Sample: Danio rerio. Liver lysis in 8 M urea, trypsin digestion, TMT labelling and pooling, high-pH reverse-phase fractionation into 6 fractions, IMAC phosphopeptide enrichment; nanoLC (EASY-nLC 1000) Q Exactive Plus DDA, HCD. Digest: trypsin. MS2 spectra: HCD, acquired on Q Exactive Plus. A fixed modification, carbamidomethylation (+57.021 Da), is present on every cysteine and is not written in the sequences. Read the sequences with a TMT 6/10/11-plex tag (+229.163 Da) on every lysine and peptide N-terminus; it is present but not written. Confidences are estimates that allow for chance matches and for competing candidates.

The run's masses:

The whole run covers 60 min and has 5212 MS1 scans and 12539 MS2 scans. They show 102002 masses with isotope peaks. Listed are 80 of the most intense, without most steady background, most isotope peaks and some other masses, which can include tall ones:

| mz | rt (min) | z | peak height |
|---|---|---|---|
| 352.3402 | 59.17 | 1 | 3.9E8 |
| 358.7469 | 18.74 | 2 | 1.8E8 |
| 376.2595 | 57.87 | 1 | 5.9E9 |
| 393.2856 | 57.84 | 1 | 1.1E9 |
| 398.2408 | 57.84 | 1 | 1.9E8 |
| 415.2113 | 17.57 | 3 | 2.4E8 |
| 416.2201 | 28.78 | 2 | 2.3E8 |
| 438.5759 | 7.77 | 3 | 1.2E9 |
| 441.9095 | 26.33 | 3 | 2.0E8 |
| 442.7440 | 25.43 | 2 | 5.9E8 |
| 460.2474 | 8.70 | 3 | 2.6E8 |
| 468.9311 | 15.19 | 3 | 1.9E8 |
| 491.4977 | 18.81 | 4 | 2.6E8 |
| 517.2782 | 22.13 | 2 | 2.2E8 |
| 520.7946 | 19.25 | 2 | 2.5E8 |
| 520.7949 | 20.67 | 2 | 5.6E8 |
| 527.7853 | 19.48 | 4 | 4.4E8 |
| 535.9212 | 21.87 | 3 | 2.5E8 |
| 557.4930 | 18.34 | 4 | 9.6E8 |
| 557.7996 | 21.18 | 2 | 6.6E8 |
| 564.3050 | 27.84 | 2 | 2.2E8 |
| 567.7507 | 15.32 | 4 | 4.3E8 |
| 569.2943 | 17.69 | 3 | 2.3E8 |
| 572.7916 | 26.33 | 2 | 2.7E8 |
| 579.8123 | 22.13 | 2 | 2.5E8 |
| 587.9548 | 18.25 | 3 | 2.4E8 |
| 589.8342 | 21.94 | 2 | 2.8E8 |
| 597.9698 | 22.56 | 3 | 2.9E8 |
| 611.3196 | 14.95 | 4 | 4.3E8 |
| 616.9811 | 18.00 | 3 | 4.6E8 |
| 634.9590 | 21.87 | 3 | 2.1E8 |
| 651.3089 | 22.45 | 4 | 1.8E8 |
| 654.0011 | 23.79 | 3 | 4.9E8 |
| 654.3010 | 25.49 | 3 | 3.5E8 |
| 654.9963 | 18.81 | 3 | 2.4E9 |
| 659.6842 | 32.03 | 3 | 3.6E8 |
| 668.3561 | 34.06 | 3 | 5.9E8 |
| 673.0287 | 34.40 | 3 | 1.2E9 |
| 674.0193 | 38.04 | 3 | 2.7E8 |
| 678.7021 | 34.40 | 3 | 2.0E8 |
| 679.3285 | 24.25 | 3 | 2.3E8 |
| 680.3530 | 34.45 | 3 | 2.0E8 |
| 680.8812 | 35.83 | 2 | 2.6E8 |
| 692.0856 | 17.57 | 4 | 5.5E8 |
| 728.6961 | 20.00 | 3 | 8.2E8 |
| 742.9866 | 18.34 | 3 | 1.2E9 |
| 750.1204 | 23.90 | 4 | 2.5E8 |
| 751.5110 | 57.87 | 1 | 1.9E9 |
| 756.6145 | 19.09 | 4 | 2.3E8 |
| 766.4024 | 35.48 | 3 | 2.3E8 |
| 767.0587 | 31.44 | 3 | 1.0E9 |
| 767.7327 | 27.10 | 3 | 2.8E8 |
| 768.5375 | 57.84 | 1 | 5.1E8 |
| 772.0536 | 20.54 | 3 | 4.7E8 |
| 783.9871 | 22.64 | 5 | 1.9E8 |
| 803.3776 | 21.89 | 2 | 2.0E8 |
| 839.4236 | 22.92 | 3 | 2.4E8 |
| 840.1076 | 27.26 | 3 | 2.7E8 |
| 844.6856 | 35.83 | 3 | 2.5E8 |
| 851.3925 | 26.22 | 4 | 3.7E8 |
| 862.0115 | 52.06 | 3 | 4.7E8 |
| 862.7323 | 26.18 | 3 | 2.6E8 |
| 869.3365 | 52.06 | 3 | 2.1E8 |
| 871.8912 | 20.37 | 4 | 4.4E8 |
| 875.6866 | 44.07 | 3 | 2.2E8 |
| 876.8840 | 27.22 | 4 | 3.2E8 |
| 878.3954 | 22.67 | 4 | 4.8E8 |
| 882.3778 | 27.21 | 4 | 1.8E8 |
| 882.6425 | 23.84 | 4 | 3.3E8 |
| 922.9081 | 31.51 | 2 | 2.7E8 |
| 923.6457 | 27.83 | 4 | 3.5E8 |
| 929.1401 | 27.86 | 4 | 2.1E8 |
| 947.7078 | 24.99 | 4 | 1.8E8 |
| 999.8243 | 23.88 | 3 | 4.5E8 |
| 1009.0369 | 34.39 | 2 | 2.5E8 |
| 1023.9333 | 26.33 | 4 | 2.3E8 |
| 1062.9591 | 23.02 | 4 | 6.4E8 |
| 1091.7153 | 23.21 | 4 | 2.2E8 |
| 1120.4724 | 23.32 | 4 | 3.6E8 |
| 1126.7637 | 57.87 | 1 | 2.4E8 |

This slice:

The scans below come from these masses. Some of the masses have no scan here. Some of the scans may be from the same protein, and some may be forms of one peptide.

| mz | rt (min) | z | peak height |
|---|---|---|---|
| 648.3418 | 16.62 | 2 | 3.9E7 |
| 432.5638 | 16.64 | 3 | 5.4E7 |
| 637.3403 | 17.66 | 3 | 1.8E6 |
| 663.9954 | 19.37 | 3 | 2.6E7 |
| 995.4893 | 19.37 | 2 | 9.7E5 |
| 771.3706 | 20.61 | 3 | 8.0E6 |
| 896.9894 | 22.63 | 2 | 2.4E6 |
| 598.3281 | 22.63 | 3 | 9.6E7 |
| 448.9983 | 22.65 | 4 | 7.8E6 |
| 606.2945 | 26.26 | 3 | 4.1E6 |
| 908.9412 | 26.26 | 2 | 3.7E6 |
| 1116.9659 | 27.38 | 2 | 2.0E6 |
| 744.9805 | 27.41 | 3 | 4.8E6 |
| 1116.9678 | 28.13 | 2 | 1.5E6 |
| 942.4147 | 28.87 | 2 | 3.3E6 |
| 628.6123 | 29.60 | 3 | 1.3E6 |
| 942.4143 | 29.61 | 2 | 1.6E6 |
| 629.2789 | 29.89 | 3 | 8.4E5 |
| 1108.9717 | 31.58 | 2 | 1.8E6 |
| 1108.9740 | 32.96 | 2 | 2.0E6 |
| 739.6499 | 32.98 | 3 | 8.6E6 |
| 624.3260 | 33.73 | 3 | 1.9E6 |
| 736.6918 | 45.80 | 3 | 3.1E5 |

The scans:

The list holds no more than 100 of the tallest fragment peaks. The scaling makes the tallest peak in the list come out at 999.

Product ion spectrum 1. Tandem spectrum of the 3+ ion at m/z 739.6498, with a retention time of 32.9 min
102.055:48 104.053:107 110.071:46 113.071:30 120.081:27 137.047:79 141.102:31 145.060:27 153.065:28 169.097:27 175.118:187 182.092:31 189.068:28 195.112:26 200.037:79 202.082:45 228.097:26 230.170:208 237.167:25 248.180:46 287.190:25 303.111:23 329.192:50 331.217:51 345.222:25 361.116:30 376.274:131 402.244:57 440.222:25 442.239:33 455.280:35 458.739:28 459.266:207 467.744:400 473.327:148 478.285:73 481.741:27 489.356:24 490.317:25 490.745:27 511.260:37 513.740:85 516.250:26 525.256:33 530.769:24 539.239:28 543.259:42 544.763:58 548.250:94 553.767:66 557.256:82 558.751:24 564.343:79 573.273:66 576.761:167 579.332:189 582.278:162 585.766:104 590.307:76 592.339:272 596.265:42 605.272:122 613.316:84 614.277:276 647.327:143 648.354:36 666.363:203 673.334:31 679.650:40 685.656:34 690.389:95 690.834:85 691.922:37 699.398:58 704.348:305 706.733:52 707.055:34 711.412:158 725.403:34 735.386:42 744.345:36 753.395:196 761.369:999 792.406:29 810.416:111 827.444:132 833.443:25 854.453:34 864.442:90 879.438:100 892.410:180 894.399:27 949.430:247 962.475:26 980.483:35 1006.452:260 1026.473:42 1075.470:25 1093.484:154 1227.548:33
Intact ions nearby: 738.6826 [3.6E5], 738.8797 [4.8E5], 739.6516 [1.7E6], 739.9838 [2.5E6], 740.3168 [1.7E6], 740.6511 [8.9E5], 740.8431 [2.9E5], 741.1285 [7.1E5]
Best candidate: TFTSSGS(+79.97)M(+15.99)SGGMGGGMGGGIR (almost certain, 99%)
Source protein: Keratin 5 (krt5, F1QV31) (or a close relative)
Matched peaks: 175.118 is y1; 345.222 is y3; 402.244 is y4; 459.266 is y5; 590.307 is y6; 647.327 is y7; 704.348 is y8; 761.369 is y9; 892.410 is y10; 949.430 is y11; 1006.452 is y12; 1093.484 is y13; 331.217 is b1; 478.285 is b2; 579.332 is b3; 666.363 is b4; 753.395 is b5; 810.416 is b6; 442.239 is y5-NH3; 744.345 is y9-NH3; 1075.470 is y13-H2O; 648.354 is b4-H2O; 735.386 is b5-H2O; 792.406 is b6-H2O; 879.438 is b7-H3PO4; 1026.473 is b8-H3PO4; 1227.548 is b11-H3PO4; 725.403 is a5; 145.060 is internal SG; 189.068 is internal GM; 202.082 is internal SGG; 303.111 is internal GGMG; 104.053 is immonium M; 120.081 is immonium F; 230.170 is intact tag

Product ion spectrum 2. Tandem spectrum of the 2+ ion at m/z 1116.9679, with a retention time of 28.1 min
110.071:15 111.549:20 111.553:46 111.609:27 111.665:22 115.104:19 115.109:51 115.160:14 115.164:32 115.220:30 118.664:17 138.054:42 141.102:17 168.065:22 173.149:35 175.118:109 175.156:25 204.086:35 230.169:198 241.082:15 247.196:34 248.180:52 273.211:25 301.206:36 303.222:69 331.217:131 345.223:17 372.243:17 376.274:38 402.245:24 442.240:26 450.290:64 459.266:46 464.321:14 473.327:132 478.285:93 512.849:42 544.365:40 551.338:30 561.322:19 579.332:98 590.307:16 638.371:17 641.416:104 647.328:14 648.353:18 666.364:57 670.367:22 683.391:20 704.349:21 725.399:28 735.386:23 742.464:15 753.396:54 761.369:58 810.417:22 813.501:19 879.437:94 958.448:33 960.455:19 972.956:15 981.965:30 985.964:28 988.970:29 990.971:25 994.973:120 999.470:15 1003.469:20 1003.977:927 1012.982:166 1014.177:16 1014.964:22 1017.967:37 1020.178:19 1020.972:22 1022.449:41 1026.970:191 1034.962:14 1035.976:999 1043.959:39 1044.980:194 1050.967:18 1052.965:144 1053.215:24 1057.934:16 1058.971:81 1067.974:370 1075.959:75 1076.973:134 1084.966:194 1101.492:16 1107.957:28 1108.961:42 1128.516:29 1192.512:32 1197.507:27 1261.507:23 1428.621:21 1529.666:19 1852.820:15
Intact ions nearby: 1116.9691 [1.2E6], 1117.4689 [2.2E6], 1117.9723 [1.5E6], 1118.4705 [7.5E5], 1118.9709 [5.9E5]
Against scan 1, the neutral mass is about 15.99 Da heavier. Shared peaks include scan 1's y1, y3, y4, y5, y6, y7, y8 and y9. Shifted by that mass: scan 1's y12 to 1022.449.
Best candidate: TFTSSGS(+79.97)M(+15.99)SGGM(+15.99)GGGMGGGIR (more likely than not, 75%); or TFTSSGSM(+15.99)S(+79.97)GGM(+15.99)GGGMGGGIR (less likely, 20%)
The peaks do not settle the modification site.
Source protein: Keratin 5 (krt5, F1QV31) (or a close relative)
Matched peaks (first sequence): 175.118 is y1; 345.223 is y3; 402.245 is y4; 459.266 is y5; 590.307 is y6; 647.328 is y7; 704.349 is y8; 761.369 is y9; 1022.449 is y12; 331.217 is b1; 478.285 is b2; 579.332 is b3; 666.364 is b4; 753.396 is b5; 810.417 is b6; 442.240 is y5-NH3; 958.448 is y12-CH4SO; 1192.512 is y14-CH4SO; 561.322 is b3-H2O; 648.353 is b4-H2O; 735.386 is b5-H2O; 879.437 is b7-H3PO4; 303.222 is a1; 450.290 is a2; 551.338 is a3; 638.371 is a4; 725.399 is a5; 1067.974 is prec-H3PO4^2; 1084.966 is prec-CH4SO^2; 1107.957 is prec-H2O^2; 230.169 is intact tag

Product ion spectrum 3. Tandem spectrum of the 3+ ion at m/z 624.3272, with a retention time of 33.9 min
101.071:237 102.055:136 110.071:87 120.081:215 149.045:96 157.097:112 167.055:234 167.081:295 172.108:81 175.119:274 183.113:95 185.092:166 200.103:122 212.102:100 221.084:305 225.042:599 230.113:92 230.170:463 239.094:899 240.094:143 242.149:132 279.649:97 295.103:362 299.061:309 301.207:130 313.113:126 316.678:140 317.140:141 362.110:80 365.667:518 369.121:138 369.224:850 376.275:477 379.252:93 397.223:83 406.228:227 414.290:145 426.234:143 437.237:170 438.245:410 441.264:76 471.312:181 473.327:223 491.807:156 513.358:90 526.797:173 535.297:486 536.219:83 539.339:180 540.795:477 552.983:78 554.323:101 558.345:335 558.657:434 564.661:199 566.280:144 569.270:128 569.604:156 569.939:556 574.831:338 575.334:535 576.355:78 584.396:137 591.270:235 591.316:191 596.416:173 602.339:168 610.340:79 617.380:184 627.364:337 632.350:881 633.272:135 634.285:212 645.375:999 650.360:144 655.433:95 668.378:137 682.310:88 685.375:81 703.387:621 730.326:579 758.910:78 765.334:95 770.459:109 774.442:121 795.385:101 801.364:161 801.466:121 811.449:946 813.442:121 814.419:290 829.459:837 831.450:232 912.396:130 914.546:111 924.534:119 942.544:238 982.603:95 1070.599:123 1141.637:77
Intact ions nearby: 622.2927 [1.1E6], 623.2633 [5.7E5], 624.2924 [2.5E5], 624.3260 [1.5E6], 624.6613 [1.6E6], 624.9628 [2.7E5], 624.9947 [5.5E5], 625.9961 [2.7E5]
Best candidate: ALGSSPSIQAPPS(+79.97)PPR (almost certain, 99%)
Source protein: N(6)-adenosine-methyltransferase subunit METTL3 (mettl3, F1R777)
Matched peaks: 175.119 is y1; 369.224 is y3; 536.219 is y4; 633.272 is y5; 317.140 is y5^2; 730.326 is y6; 365.667 is y6^2; 801.364 is y7; 301.207 is b1; 414.290 is b2; 471.312 is b3; 558.345 is b4; 645.375 is b5; 829.459 is b7; 942.544 is b8; 1070.599 is b9; 1141.637 is b10; 438.245 is y4-H3PO4; 535.297 is y5-H3PO4; 632.350 is y6-H3PO4; 316.678 is y6-H3PO4^2; 703.387 is y7-H3PO4; 831.450 is y8-H3PO4; 912.396 is y8-NH3; 627.364 is b5-H2O; 811.449 is b7-H2O; 924.534 is b8-H2O; 617.380 is a5; 801.466 is a7; 914.546 is a8; 157.097 is internal SP-CO; 167.081 is internal SP-H2O; 172.108 is internal QA-CO; 185.092 is internal SP; 200.103 is internal QA; 242.149 is internal IQ; 362.110 is internal PPS(+79.97); 426.234 is internal PSIQ; 101.071 is immonium Q; 230.170 is intact tag

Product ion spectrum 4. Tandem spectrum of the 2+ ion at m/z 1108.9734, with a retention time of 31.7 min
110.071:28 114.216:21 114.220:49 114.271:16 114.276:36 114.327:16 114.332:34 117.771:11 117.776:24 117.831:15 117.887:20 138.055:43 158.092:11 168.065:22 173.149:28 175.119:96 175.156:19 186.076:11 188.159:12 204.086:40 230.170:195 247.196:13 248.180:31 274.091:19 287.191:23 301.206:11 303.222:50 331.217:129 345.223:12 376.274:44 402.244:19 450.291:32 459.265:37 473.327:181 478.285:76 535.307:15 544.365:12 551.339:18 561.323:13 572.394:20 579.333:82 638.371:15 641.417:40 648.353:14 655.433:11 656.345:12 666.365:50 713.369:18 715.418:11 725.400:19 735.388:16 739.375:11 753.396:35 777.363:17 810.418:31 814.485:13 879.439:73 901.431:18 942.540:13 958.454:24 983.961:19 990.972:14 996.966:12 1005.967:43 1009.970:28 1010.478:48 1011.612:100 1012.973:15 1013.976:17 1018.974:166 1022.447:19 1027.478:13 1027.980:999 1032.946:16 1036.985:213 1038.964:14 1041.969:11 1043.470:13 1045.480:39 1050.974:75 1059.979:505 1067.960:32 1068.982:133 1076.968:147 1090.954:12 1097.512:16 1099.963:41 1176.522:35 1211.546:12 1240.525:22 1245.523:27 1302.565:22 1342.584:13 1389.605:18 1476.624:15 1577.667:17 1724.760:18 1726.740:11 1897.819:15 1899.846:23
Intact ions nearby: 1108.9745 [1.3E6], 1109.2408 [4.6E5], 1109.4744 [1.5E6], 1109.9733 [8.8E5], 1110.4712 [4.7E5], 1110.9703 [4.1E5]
The same neutral mass as scan 1, at another charge. A modification may sit on another residue here, which would move the fragments between the two sites. The peaks in common include scan 1's b3, b4, b5, b6, y1, y3, y4 and y5.
Best candidate: TFTSSGS(+79.97)MSGGMGGGM(+15.99)GGGIR (highly likely, 95%)
Source protein: Keratin 5 (krt5, F1QV31) (or a close relative)
Matched peaks: 175.119 is y1; 345.223 is y3; 402.244 is y4; 459.265 is y5; 777.363 is y9; 1022.447 is y12; 1240.525 is y14; 331.217 is b1; 478.285 is b2; 579.333 is b3; 666.365 is b4; 753.396 is b5; 810.418 is b6; 158.092 is y1-NH3; 656.345 is y8-CH4SO; 713.369 is y9-CH4SO; 901.431 is y11-CH4SO; 958.454 is y12-CH4SO; 1045.480 is y13-CH4SO; 1176.522 is y14-CH4SO; 561.323 is b3-H2O; 648.353 is b4-H2O; 735.388 is b5-H2O; 879.439 is b7-H3PO4; 1010.478 is b8-H3PO4; 1097.512 is b9-H3PO4; 1211.546 is b11-H3PO4; 1342.584 is b12-H3PO4; 303.222 is a1; 450.291 is a2; 551.339 is a3; 638.371 is a4; 725.400 is a5; 1059.979 is prec-H3PO4^2; 1076.968 is prec-CH4SO^2; 1099.963 is prec-H2O^2; 230.170 is intact tag

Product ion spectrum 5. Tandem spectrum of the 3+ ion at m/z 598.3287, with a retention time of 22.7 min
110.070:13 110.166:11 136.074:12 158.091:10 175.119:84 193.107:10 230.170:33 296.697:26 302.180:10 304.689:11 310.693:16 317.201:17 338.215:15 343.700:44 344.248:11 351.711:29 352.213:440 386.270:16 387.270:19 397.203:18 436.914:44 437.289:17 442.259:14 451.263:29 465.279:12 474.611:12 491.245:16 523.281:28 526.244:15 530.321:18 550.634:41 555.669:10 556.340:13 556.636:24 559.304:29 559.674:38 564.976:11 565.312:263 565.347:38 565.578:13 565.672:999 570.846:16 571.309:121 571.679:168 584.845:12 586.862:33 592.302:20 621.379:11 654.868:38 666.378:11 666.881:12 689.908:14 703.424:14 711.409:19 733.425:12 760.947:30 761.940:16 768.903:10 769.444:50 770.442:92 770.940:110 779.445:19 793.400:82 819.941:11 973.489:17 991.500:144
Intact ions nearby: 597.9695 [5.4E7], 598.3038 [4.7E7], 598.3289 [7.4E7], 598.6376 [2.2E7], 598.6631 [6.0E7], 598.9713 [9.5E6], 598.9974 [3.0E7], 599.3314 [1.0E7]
Best candidate: SHS(+79.97)LGEKEIVR (almost certain, 99%)
Source protein: Synergin gamma isoform X1 (synrg, A0AC58HC52)
Matched peaks: 175.119 is y1; 387.270 is y3; 437.289 is y5^2; 530.321 is y7^2; 586.862 is y8^2; 317.201 is b1; 158.091 is y1-NH3; 621.379 is y9-H3PO4^2; 689.908 is y10-H3PO4^2; 523.281 is b3-H3PO4; 654.868 is b8-H3PO4^2; 711.409 is b9-H3PO4^2; 760.947 is b10-H3PO4^2; 565.672 is prec-H3PO4^3; 110.070 is immonium H; 230.170 is intact tag

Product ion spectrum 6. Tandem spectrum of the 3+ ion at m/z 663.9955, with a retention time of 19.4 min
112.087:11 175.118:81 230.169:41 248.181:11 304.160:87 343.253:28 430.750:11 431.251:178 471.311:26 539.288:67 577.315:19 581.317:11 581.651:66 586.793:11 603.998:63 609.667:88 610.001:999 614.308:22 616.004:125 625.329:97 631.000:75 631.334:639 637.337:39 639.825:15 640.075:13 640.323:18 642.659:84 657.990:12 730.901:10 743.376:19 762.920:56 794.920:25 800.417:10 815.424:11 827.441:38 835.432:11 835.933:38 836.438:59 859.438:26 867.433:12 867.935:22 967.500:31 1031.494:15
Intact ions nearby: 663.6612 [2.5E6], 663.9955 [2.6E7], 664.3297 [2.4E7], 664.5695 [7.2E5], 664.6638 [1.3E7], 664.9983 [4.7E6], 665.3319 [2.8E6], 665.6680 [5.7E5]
Best candidate: LQM(+15.99)QS(+79.97)TDAKEER (highly likely, 95%)
Source protein: Putative monooxygenase p33MONOX (p33monox, A4QNZ7)
Matched peaks: 175.118 is y1; 304.160 is y2; 431.251 is y5^2; 539.288 is y7^2; 343.253 is b1; 471.311 is b2; 815.424 is b5-H3PO4; 1031.494 is b7-H3PO4; 794.920 is b10-H3PO4^2; 859.438 is b11-H3PO4^2; 631.334 is prec-H3PO4^3; 642.659 is prec-CH4SO^3; 657.990 is prec-H2O^3; 112.087 is immonium R-NH3; 230.169 is intact tag

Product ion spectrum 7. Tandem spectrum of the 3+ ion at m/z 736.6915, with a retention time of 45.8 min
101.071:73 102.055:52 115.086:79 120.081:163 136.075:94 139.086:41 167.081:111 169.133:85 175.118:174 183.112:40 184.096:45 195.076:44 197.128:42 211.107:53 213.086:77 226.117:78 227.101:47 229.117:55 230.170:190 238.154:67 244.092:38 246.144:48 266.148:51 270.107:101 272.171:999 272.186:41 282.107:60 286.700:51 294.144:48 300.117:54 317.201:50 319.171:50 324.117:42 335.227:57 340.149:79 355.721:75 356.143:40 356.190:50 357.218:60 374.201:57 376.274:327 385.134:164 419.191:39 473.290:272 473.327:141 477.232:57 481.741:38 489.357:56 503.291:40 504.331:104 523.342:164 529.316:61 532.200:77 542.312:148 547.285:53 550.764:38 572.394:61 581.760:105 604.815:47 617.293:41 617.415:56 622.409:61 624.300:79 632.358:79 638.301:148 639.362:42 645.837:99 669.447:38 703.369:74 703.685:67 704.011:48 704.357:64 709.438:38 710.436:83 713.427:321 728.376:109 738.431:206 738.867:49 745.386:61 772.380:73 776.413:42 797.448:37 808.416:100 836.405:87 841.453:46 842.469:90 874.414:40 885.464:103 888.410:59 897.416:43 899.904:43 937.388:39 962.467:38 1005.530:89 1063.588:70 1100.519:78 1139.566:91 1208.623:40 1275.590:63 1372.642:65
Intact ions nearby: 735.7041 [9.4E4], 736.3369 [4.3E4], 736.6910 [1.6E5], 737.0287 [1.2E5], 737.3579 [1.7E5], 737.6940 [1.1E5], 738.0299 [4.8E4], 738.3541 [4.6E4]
Best candidate: unknown

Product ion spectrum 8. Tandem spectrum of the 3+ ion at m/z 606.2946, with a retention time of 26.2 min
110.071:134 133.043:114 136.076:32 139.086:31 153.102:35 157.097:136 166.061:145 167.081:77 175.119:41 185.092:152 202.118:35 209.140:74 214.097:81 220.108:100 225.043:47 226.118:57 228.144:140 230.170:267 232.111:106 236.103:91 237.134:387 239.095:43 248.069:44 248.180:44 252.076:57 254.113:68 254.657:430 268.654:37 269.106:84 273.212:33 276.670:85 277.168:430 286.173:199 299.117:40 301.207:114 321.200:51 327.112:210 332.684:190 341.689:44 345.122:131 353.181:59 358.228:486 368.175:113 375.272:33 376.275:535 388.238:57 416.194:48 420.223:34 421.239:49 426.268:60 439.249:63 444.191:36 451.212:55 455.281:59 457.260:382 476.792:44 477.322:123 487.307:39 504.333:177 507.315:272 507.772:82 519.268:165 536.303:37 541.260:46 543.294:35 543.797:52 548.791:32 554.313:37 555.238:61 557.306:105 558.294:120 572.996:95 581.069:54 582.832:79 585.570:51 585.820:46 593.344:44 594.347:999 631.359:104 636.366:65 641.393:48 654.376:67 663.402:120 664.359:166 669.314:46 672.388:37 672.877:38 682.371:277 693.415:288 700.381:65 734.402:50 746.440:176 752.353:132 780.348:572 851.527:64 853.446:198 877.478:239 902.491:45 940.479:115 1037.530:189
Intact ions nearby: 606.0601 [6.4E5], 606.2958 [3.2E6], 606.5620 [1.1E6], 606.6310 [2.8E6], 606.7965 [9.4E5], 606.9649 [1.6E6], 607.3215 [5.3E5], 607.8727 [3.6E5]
Best candidate: ASS(+79.97)PQPSCVSMK (almost certain, 98%)
Source protein: NACHT, LRR and PYD domains-containing protein 3 isoform X1 (LOC100333840, A0AB32T3Y6)
Matched peaks: 376.275 is y1; 507.315 is y2; 594.347 is y3; 693.415 is y4; 853.446 is y5; 940.479 is y6; 1037.530 is y7; 519.268 is y7^2; 301.207 is b1; 388.238 is b2; 555.238 is b3; 780.348 is b5; 457.260 is b3-H3PO4; 554.313 is b4-H3PO4; 682.371 is b5-H3PO4; 273.212 is a1; 752.353 is a5; 327.112 is internal PSC-H2O; 345.122 is internal PSC; 444.191 is internal PSCV; 133.043 is immonium C(cam); 230.170 is intact tag

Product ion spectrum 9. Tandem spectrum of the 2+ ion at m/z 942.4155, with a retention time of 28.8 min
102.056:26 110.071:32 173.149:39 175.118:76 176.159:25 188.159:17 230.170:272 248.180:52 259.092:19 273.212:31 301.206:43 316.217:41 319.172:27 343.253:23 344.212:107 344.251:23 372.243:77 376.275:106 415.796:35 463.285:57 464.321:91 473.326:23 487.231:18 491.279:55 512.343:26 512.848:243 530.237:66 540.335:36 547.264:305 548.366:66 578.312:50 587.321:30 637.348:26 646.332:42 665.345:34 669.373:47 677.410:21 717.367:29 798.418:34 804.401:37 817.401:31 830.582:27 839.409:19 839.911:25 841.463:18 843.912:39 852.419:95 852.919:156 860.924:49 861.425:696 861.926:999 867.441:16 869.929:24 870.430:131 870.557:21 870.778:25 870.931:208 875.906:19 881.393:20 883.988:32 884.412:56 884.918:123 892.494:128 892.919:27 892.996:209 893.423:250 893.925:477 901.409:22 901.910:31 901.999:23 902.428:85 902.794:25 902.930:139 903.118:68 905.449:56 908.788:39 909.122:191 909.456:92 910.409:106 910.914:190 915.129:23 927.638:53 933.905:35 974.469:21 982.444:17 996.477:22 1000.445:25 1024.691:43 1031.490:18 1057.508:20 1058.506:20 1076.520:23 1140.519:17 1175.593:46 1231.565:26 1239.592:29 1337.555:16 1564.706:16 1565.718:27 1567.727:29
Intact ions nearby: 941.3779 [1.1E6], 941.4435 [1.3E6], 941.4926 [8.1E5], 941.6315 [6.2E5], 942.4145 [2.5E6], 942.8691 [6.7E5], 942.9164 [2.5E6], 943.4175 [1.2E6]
Best candidate: NFSSM(+15.99)S(+79.97)TSAVPMGSR (highly likely, 95%)
Source protein: Keratin 5 (krt5, F1QV31) (or a close relative)
Matched peaks: 175.118 is y1; 319.172 is y3; 547.264 is y5; 646.332 is y6; 717.367 is y7; 804.401 is y8; 905.449 is y9; 344.212 is b1; 491.279 is b2; 578.312 is b3; 665.345 is b4; 1337.555 is b10; 530.237 is y5-NH3; 974.469 is y10-H3PO4; 881.393 is b6-H3PO4; 982.444 is b7-H3PO4; 1140.519 is b9-H3PO4; 1239.592 is b10-H3PO4; 316.217 is a1; 463.285 is a2; 637.348 is a4; 893.423 is prec-H3PO4^2; 910.409 is prec-CH4SO^2; 933.905 is prec-NH3^2; 230.170 is intact tag; 893.925 is prec-H3PO4^2 iso1; 910.914 is prec-CH4SO^2 iso1

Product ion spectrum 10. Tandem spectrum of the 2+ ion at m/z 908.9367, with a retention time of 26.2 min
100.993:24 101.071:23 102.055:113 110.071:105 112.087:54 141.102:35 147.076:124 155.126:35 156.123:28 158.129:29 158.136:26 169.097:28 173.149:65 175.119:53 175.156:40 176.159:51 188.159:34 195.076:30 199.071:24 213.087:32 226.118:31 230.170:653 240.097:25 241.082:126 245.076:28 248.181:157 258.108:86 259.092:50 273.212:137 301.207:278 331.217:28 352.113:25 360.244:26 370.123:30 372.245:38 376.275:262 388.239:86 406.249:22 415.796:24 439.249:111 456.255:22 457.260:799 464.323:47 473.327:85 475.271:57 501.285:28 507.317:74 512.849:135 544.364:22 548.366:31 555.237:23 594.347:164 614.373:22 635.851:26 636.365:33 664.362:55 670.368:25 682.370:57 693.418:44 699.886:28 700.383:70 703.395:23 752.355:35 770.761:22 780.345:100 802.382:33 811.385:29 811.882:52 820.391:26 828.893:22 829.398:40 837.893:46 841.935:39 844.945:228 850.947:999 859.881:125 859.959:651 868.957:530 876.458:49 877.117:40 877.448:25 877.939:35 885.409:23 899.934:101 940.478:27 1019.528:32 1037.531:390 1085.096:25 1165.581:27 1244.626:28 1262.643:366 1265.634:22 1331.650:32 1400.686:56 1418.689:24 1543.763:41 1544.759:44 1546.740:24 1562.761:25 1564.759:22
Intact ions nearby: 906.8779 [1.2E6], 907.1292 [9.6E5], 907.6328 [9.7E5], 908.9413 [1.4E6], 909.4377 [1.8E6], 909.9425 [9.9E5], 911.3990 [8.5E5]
The same neutral mass as scan 8, at another charge and at about the same time. The peaks in common include that scan's b3, b5, y1, y2, y3, y4, y6 and y7.
Best candidate: ASS(+79.97)PQPSCVSMK (almost certain, 99%)
Source protein: NACHT, LRR and PYD domains-containing protein 3 isoform X1 (LOC100333840, A0AB32T3Y6)
Matched peaks: 376.275 is y1; 507.317 is y2; 594.347 is y3; 693.418 is y4; 940.478 is y6; 1037.531 is y7; 1165.581 is y8; 1262.643 is y9; 301.207 is b1; 388.239 is b2; 555.237 is b3; 780.345 is b5; 1019.528 is y7-H2O; 1244.626 is y9-H2O; 1418.689 is y11-H3PO4; 457.260 is b3-H3PO4; 682.370 is b5-H3PO4; 273.212 is a1; 360.244 is a2; 752.355 is a5; 859.959 is prec-H3PO4^2; 899.934 is prec-H2O^2; 101.071 is immonium Q; 230.170 is intact tag

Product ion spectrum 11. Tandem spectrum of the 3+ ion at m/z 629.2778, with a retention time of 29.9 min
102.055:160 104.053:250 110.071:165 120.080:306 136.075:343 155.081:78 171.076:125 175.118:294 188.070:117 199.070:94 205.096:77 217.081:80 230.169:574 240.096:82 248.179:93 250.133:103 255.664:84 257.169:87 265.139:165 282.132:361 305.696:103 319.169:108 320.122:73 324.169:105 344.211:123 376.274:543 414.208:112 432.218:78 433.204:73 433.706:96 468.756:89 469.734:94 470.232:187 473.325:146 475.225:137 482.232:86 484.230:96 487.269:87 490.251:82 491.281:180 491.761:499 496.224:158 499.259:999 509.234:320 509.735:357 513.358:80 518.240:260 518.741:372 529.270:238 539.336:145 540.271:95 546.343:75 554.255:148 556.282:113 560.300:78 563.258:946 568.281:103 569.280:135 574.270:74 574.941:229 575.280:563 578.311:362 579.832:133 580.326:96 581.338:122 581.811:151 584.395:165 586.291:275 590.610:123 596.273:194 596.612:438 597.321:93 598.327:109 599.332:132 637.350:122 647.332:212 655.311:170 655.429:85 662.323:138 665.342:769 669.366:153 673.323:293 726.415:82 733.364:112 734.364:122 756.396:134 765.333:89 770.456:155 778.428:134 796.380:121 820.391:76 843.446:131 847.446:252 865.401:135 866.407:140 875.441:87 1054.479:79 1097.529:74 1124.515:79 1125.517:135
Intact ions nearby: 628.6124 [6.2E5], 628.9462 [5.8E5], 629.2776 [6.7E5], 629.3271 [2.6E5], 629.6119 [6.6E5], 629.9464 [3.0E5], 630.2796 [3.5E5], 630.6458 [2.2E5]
Best candidate: NFSSMS(+79.97)TSAVPM(+15.99)GSR with an M+2 precursor (highly likely, 85%); or NFSSMST(+79.97)SAVPM(+15.99)GSR with an M+2 precursor (less likely, 10%)
The peaks do not settle the modification site.
Source protein: Keratin 5 (krt5, F1QV31) (or a close relative)
Matched peaks (first sequence): 175.118 is y1; 319.169 is y3; 563.258 is y5; 282.132 is y5^2; 662.323 is y6; 733.364 is y7; 820.391 is y8; 344.211 is b1; 491.281 is b2; 578.311 is b3; 665.342 is b4; 796.380 is b5; 499.259 is y5-CH4SO; 250.133 is y5-CH4SO^2; 598.327 is y6-CH4SO; 669.366 is y7-CH4SO; 756.396 is y8-CH4SO; 560.300 is b3-H2O; 647.332 is b4-H2O; 865.401 is b6-H3PO4; 1124.515 is b9-H3PO4; 637.350 is a4; 104.053 is immonium M; 120.080 is immonium F; 230.169 is intact tag; 599.332 is y6-CH4SO iso1; 734.364 is y7 iso1; 866.407 is b6-H3PO4 iso1; 1125.517 is b9-H3PO4 iso1

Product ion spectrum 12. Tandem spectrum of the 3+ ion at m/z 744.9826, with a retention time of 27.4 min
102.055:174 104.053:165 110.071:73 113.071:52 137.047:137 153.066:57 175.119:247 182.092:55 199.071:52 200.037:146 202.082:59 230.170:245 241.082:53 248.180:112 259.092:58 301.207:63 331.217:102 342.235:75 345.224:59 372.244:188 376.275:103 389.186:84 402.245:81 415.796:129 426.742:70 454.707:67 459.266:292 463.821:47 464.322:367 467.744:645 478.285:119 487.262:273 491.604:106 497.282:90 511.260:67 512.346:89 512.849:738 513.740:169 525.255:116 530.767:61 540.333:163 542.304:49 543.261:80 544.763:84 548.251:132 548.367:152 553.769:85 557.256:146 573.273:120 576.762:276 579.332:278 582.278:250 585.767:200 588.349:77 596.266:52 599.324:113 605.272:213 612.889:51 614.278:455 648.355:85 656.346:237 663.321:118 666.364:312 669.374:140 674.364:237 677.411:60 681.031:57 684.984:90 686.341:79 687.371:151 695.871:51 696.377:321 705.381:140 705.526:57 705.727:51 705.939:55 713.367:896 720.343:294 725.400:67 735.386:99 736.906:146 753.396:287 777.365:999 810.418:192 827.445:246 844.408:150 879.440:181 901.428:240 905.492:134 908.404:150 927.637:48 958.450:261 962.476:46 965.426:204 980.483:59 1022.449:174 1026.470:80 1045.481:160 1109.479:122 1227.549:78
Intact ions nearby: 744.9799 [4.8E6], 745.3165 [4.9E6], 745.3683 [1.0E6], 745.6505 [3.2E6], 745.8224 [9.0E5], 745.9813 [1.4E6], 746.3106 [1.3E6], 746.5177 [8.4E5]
Against scan 4, this peptide measures about 15.99 Da heavier. The peaks in common include scan 4's b5, b6, y1, y3, y4, y5, y9 and y12.
Best candidate: TFTSSGS(+79.97)M(+15.99)SGGMGGGM(+15.99)GGGIR (almost certain, 98%)
Source protein: Keratin 5 (krt5, F1QV31) (or a close relative)
Matched peaks: 175.119 is y1; 345.224 is y3; 402.245 is y4; 459.266 is y5; 663.321 is y7; 720.343 is y8; 777.365 is y9; 389.186 is y9^2; 908.404 is y10; 454.707 is y10^2; 965.426 is y11; 1022.449 is y12; 1109.479 is y13; 331.217 is b1; 478.285 is b2; 579.332 is b3; 666.364 is b4; 753.396 is b5; 810.418 is b6; 542.304 is y6-CH4SO; 599.324 is y7-CH4SO; 656.346 is y8-CH4SO; 713.367 is y9-CH4SO; 844.408 is y10-CH4SO; 901.428 is y11-CH4SO; 958.450 is y12-CH4SO; 1045.481 is y13-CH4SO; 648.355 is b4-H2O; 735.386 is b5-H2O; 879.440 is b7-H3PO4; 1026.470 is b8-H3PO4; 1227.549 is b11-H3PO4; 725.400 is a5; 202.082 is internal SGG; 104.053 is immonium M; 230.170 is intact tag

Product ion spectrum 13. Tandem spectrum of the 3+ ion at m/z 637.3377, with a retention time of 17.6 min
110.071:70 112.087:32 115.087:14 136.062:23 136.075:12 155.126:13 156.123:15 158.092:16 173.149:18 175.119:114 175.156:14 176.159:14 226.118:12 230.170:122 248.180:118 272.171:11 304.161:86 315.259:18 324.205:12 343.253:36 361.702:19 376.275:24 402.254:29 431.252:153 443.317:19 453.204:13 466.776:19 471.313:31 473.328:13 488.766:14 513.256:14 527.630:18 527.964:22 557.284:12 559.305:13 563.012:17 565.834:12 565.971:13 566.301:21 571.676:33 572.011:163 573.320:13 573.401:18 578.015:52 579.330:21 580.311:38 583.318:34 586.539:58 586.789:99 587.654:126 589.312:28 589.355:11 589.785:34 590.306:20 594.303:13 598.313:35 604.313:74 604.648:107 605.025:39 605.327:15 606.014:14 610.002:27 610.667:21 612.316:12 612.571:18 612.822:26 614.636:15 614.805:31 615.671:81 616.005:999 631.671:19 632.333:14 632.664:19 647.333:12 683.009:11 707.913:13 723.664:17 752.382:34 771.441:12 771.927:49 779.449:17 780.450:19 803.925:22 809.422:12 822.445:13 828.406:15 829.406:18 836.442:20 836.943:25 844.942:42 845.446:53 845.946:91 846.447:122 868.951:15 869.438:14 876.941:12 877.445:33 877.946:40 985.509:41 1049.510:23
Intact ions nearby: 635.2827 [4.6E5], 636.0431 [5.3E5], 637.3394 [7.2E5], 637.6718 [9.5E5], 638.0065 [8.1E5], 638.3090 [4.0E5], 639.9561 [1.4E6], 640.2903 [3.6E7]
Compared with scan 6, this peptide measures about 79.97 Da lighter. The peaks in common include scan 6's b1, b2, y1, y2 and y5^2.
Best candidate: LQM(+15.99)QSTDAKEER (highly likely, 90%)
Source protein: Putative monooxygenase p33MONOX (p33monox, A4QNZ7)
Matched peaks: 175.119 is y1; 304.161 is y2; 431.252 is y5^2; 488.766 is y6^2; 343.253 is b1; 471.313 is b2; 1049.510 is b7; 803.925 is b10^2; 158.092 is y1-NH3; 985.509 is b7-CH4SO; 315.259 is a1; 443.317 is a2; 616.005 is prec-CH4SO^3; 112.087 is immonium R-NH3; 230.170 is intact tag

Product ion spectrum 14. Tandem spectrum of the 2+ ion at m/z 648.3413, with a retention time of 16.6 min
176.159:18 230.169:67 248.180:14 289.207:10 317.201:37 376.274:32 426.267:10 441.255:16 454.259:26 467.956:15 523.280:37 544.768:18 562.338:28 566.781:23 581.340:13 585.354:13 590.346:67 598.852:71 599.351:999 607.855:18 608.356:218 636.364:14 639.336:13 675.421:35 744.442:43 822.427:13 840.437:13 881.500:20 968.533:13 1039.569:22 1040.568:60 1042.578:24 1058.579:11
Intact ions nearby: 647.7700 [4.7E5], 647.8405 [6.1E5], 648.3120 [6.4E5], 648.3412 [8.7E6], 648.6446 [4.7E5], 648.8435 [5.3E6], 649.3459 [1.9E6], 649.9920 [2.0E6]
Best candidate: SHS(+79.97)LGEK (almost certain, 99%)
Source protein: Synergin gamma isoform X1 (synrg, A0AC58HC52)
Matched peaks: 376.274 is y1; 562.338 is y3; 675.421 is y4; 317.201 is b1; 454.259 is b2; 744.442 is y5-H3PO4; 881.500 is y6-H3PO4; 441.255 is y6-H3PO4^2; 523.280 is b3-H3PO4; 636.364 is b4-H3PO4; 822.427 is b6-H3PO4; 289.207 is a1; 426.267 is a2; 599.351 is prec-H3PO4^2; 639.336 is prec-H2O^2; 230.169 is intact tag

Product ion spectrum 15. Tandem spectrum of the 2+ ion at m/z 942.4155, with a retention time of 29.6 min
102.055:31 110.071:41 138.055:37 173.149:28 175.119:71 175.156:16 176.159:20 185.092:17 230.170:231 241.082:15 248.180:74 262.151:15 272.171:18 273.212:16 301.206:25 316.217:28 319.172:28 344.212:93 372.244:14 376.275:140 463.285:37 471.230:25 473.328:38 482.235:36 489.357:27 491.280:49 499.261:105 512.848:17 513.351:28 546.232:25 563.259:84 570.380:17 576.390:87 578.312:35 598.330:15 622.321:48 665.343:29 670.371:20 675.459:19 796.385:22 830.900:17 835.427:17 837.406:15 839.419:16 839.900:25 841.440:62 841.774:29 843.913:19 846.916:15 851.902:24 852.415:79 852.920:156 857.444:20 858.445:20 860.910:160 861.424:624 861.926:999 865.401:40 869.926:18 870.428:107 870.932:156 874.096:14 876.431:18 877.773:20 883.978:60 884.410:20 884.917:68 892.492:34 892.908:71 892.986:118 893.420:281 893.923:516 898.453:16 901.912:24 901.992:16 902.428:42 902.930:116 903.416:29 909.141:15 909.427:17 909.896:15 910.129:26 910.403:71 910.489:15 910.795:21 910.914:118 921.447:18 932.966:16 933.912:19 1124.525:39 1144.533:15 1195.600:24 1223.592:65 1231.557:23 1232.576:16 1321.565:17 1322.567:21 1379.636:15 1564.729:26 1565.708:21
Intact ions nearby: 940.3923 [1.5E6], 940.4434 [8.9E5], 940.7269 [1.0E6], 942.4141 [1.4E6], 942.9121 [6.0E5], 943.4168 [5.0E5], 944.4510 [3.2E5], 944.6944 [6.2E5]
The same precursor as scan 9. A modification may sit on another residue here, which would move the fragments between the two sites. Shared peaks include that scan's b1, b2, b3, b4, y1 and y3.
Best candidate: NFSSMS(+79.97)TSAVPM(+15.99)GSR (highly likely, 95%)
Source protein: Keratin 5 (krt5, F1QV31) (or a close relative)
Matched peaks: 175.119 is y1; 262.151 is y2; 319.172 is y3; 563.259 is y5; 921.447 is y9; 344.212 is b1; 491.280 is b2; 578.312 is b3; 665.343 is b4; 796.385 is b5; 1321.565 is b10; 499.261 is y5-CH4SO; 546.232 is y5-NH3; 598.330 is y6-CH4SO; 857.444 is y9-CH4SO; 865.401 is b6-H3PO4; 1124.525 is b9-H3PO4; 1223.592 is b10-H3PO4; 316.217 is a1; 463.285 is a2; 893.420 is prec-H3PO4^2; 230.170 is intact tag; 858.445 is y9-CH4SO iso1; 893.923 is prec-H3PO4^2 iso1; 1322.567 is b10 iso1

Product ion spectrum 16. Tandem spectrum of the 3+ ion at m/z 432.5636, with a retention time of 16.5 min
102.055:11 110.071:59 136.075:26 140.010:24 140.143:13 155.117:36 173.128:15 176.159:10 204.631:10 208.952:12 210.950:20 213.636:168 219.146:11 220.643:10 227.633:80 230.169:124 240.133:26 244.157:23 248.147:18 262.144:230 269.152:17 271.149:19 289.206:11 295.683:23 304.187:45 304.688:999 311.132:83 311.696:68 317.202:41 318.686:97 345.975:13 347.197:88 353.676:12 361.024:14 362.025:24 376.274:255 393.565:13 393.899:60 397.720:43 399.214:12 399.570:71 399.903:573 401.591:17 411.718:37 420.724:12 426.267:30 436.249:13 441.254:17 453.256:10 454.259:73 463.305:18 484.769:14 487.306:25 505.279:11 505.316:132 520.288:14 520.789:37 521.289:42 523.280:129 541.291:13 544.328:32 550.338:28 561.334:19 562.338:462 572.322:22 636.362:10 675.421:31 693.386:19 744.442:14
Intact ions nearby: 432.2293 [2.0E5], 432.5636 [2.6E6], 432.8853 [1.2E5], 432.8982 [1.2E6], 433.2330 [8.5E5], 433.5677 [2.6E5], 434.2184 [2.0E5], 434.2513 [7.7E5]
Same neutral mass as scan 14, at another charge and at about the same time. Recurring here: scan 14's b1, b2, y1, y3 and y4.
Best candidate: SHS(+79.97)LGEK (almost certain, 99%)
Source protein: Synergin gamma isoform X1 (synrg, A0AC58HC52)
Matched peaks: 376.274 is y1; 505.316 is y2; 562.338 is y3; 675.421 is y4; 317.202 is b1; 454.259 is b2; 227.633 is b2^2; 311.132 is b3^2; 487.306 is y2-H2O; 244.157 is y2-H2O^2; 544.328 is y3-H2O; 744.442 is y5-H3PO4; 441.254 is y6-H3PO4^2; 436.249 is b2-H2O; 523.280 is b3-H3PO4; 262.144 is b3-H3PO4^2; 636.362 is b4-H3PO4; 318.686 is b4-H3PO4^2; 693.386 is b5-H3PO4; 347.197 is b5-H3PO4^2; 411.718 is b6-H3PO4^2; 289.206 is a1; 426.267 is a2; 399.903 is prec-H3PO4^3; 102.055 is immonium E; 110.071 is immonium H; 230.169 is intact tag

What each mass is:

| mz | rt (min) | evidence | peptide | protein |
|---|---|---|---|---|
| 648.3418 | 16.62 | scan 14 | SHS(+79.97)LGEK | synrg |
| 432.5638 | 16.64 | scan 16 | SHS(+79.97)LGEK | synrg |
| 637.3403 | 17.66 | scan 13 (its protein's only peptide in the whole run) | LQM(+15.99)QSTDAKEER | p33monox (rests on one peptide) |
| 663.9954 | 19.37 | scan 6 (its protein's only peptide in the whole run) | LQM(+15.99)QS(+79.97)TDAKEER | p33monox (rests on one peptide) |
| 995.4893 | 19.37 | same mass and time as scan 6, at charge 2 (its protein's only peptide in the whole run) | LQM(+15.99)QS(+79.97)TDAKEER | p33monox (rests on one peptide) |
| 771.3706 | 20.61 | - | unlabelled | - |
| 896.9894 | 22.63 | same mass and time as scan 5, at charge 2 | SHS(+79.97)LGEKEIVR | synrg |
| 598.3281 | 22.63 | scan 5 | SHS(+79.97)LGEKEIVR | synrg |
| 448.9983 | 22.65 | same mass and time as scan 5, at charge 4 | SHS(+79.97)LGEKEIVR | synrg |
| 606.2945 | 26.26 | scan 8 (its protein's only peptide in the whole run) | ASS(+79.97)PQPSCVSMK | NACHT, LRR and PYD domains-containing protein 3 isoform X1 (A0AB32T3Y6) (rests on one peptide) |
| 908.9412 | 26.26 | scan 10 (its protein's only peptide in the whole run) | ASS(+79.97)PQPSCVSMK | NACHT, LRR and PYD domains-containing protein 3 isoform X1 (A0AB32T3Y6) (rests on one peptide) |
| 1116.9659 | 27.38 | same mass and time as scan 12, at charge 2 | TFTSSGS(+79.97)M(+15.99)SGGMGGGM(+15.99)GGGIR | krt5 (or a close relative) |
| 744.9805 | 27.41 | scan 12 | TFTSSGS(+79.97)M(+15.99)SGGMGGGM(+15.99)GGGIR | krt5 (or a close relative) |
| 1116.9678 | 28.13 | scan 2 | TFTSSGS(+79.97)M(+15.99)SGGM(+15.99)GGGMGGGIR (site uncertain) | krt5 (or a close relative) |
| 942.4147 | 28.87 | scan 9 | NFSSM(+15.99)S(+79.97)TSAVPMGSR | krt5 (or a close relative) |
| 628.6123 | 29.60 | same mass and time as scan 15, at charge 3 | NFSSMS(+79.97)TSAVPM(+15.99)GSR | krt5 (or a close relative) |
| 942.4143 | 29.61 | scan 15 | NFSSMS(+79.97)TSAVPM(+15.99)GSR | krt5 (or a close relative) |
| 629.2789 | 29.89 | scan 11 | NFSSMS(+79.97)TSAVPM(+15.99)GSR with an M+2 precursor (site uncertain) | krt5 (or a close relative) |
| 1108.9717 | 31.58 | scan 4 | TFTSSGS(+79.97)MSGGMGGGM(+15.99)GGGIR | krt5 (or a close relative) |
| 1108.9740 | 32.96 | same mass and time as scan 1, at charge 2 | TFTSSGS(+79.97)M(+15.99)SGGMGGGMGGGIR | krt5 (or a close relative) |
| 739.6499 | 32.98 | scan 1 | TFTSSGS(+79.97)M(+15.99)SGGMGGGMGGGIR | krt5 (or a close relative) |
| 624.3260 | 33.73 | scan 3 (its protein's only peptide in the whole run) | ALGSSPSIQAPPS(+79.97)PPR | mettl3 (rests on one peptide) |
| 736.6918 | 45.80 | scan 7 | unlabelled | - |

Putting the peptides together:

- Scans 1, 2, 4, 9, 11, 12 and 15: 2 peptides of Keratin 5 (krt5, F1QV31). These scans cover residues 7-27 and 29-43 of its 566 residues.
- Scans 5, 14 and 16: 2 peptides of Synergin gamma isoform X1 (synrg, A0AC58HC52). These scans cover residues 1156-1166 of its 1429 residues.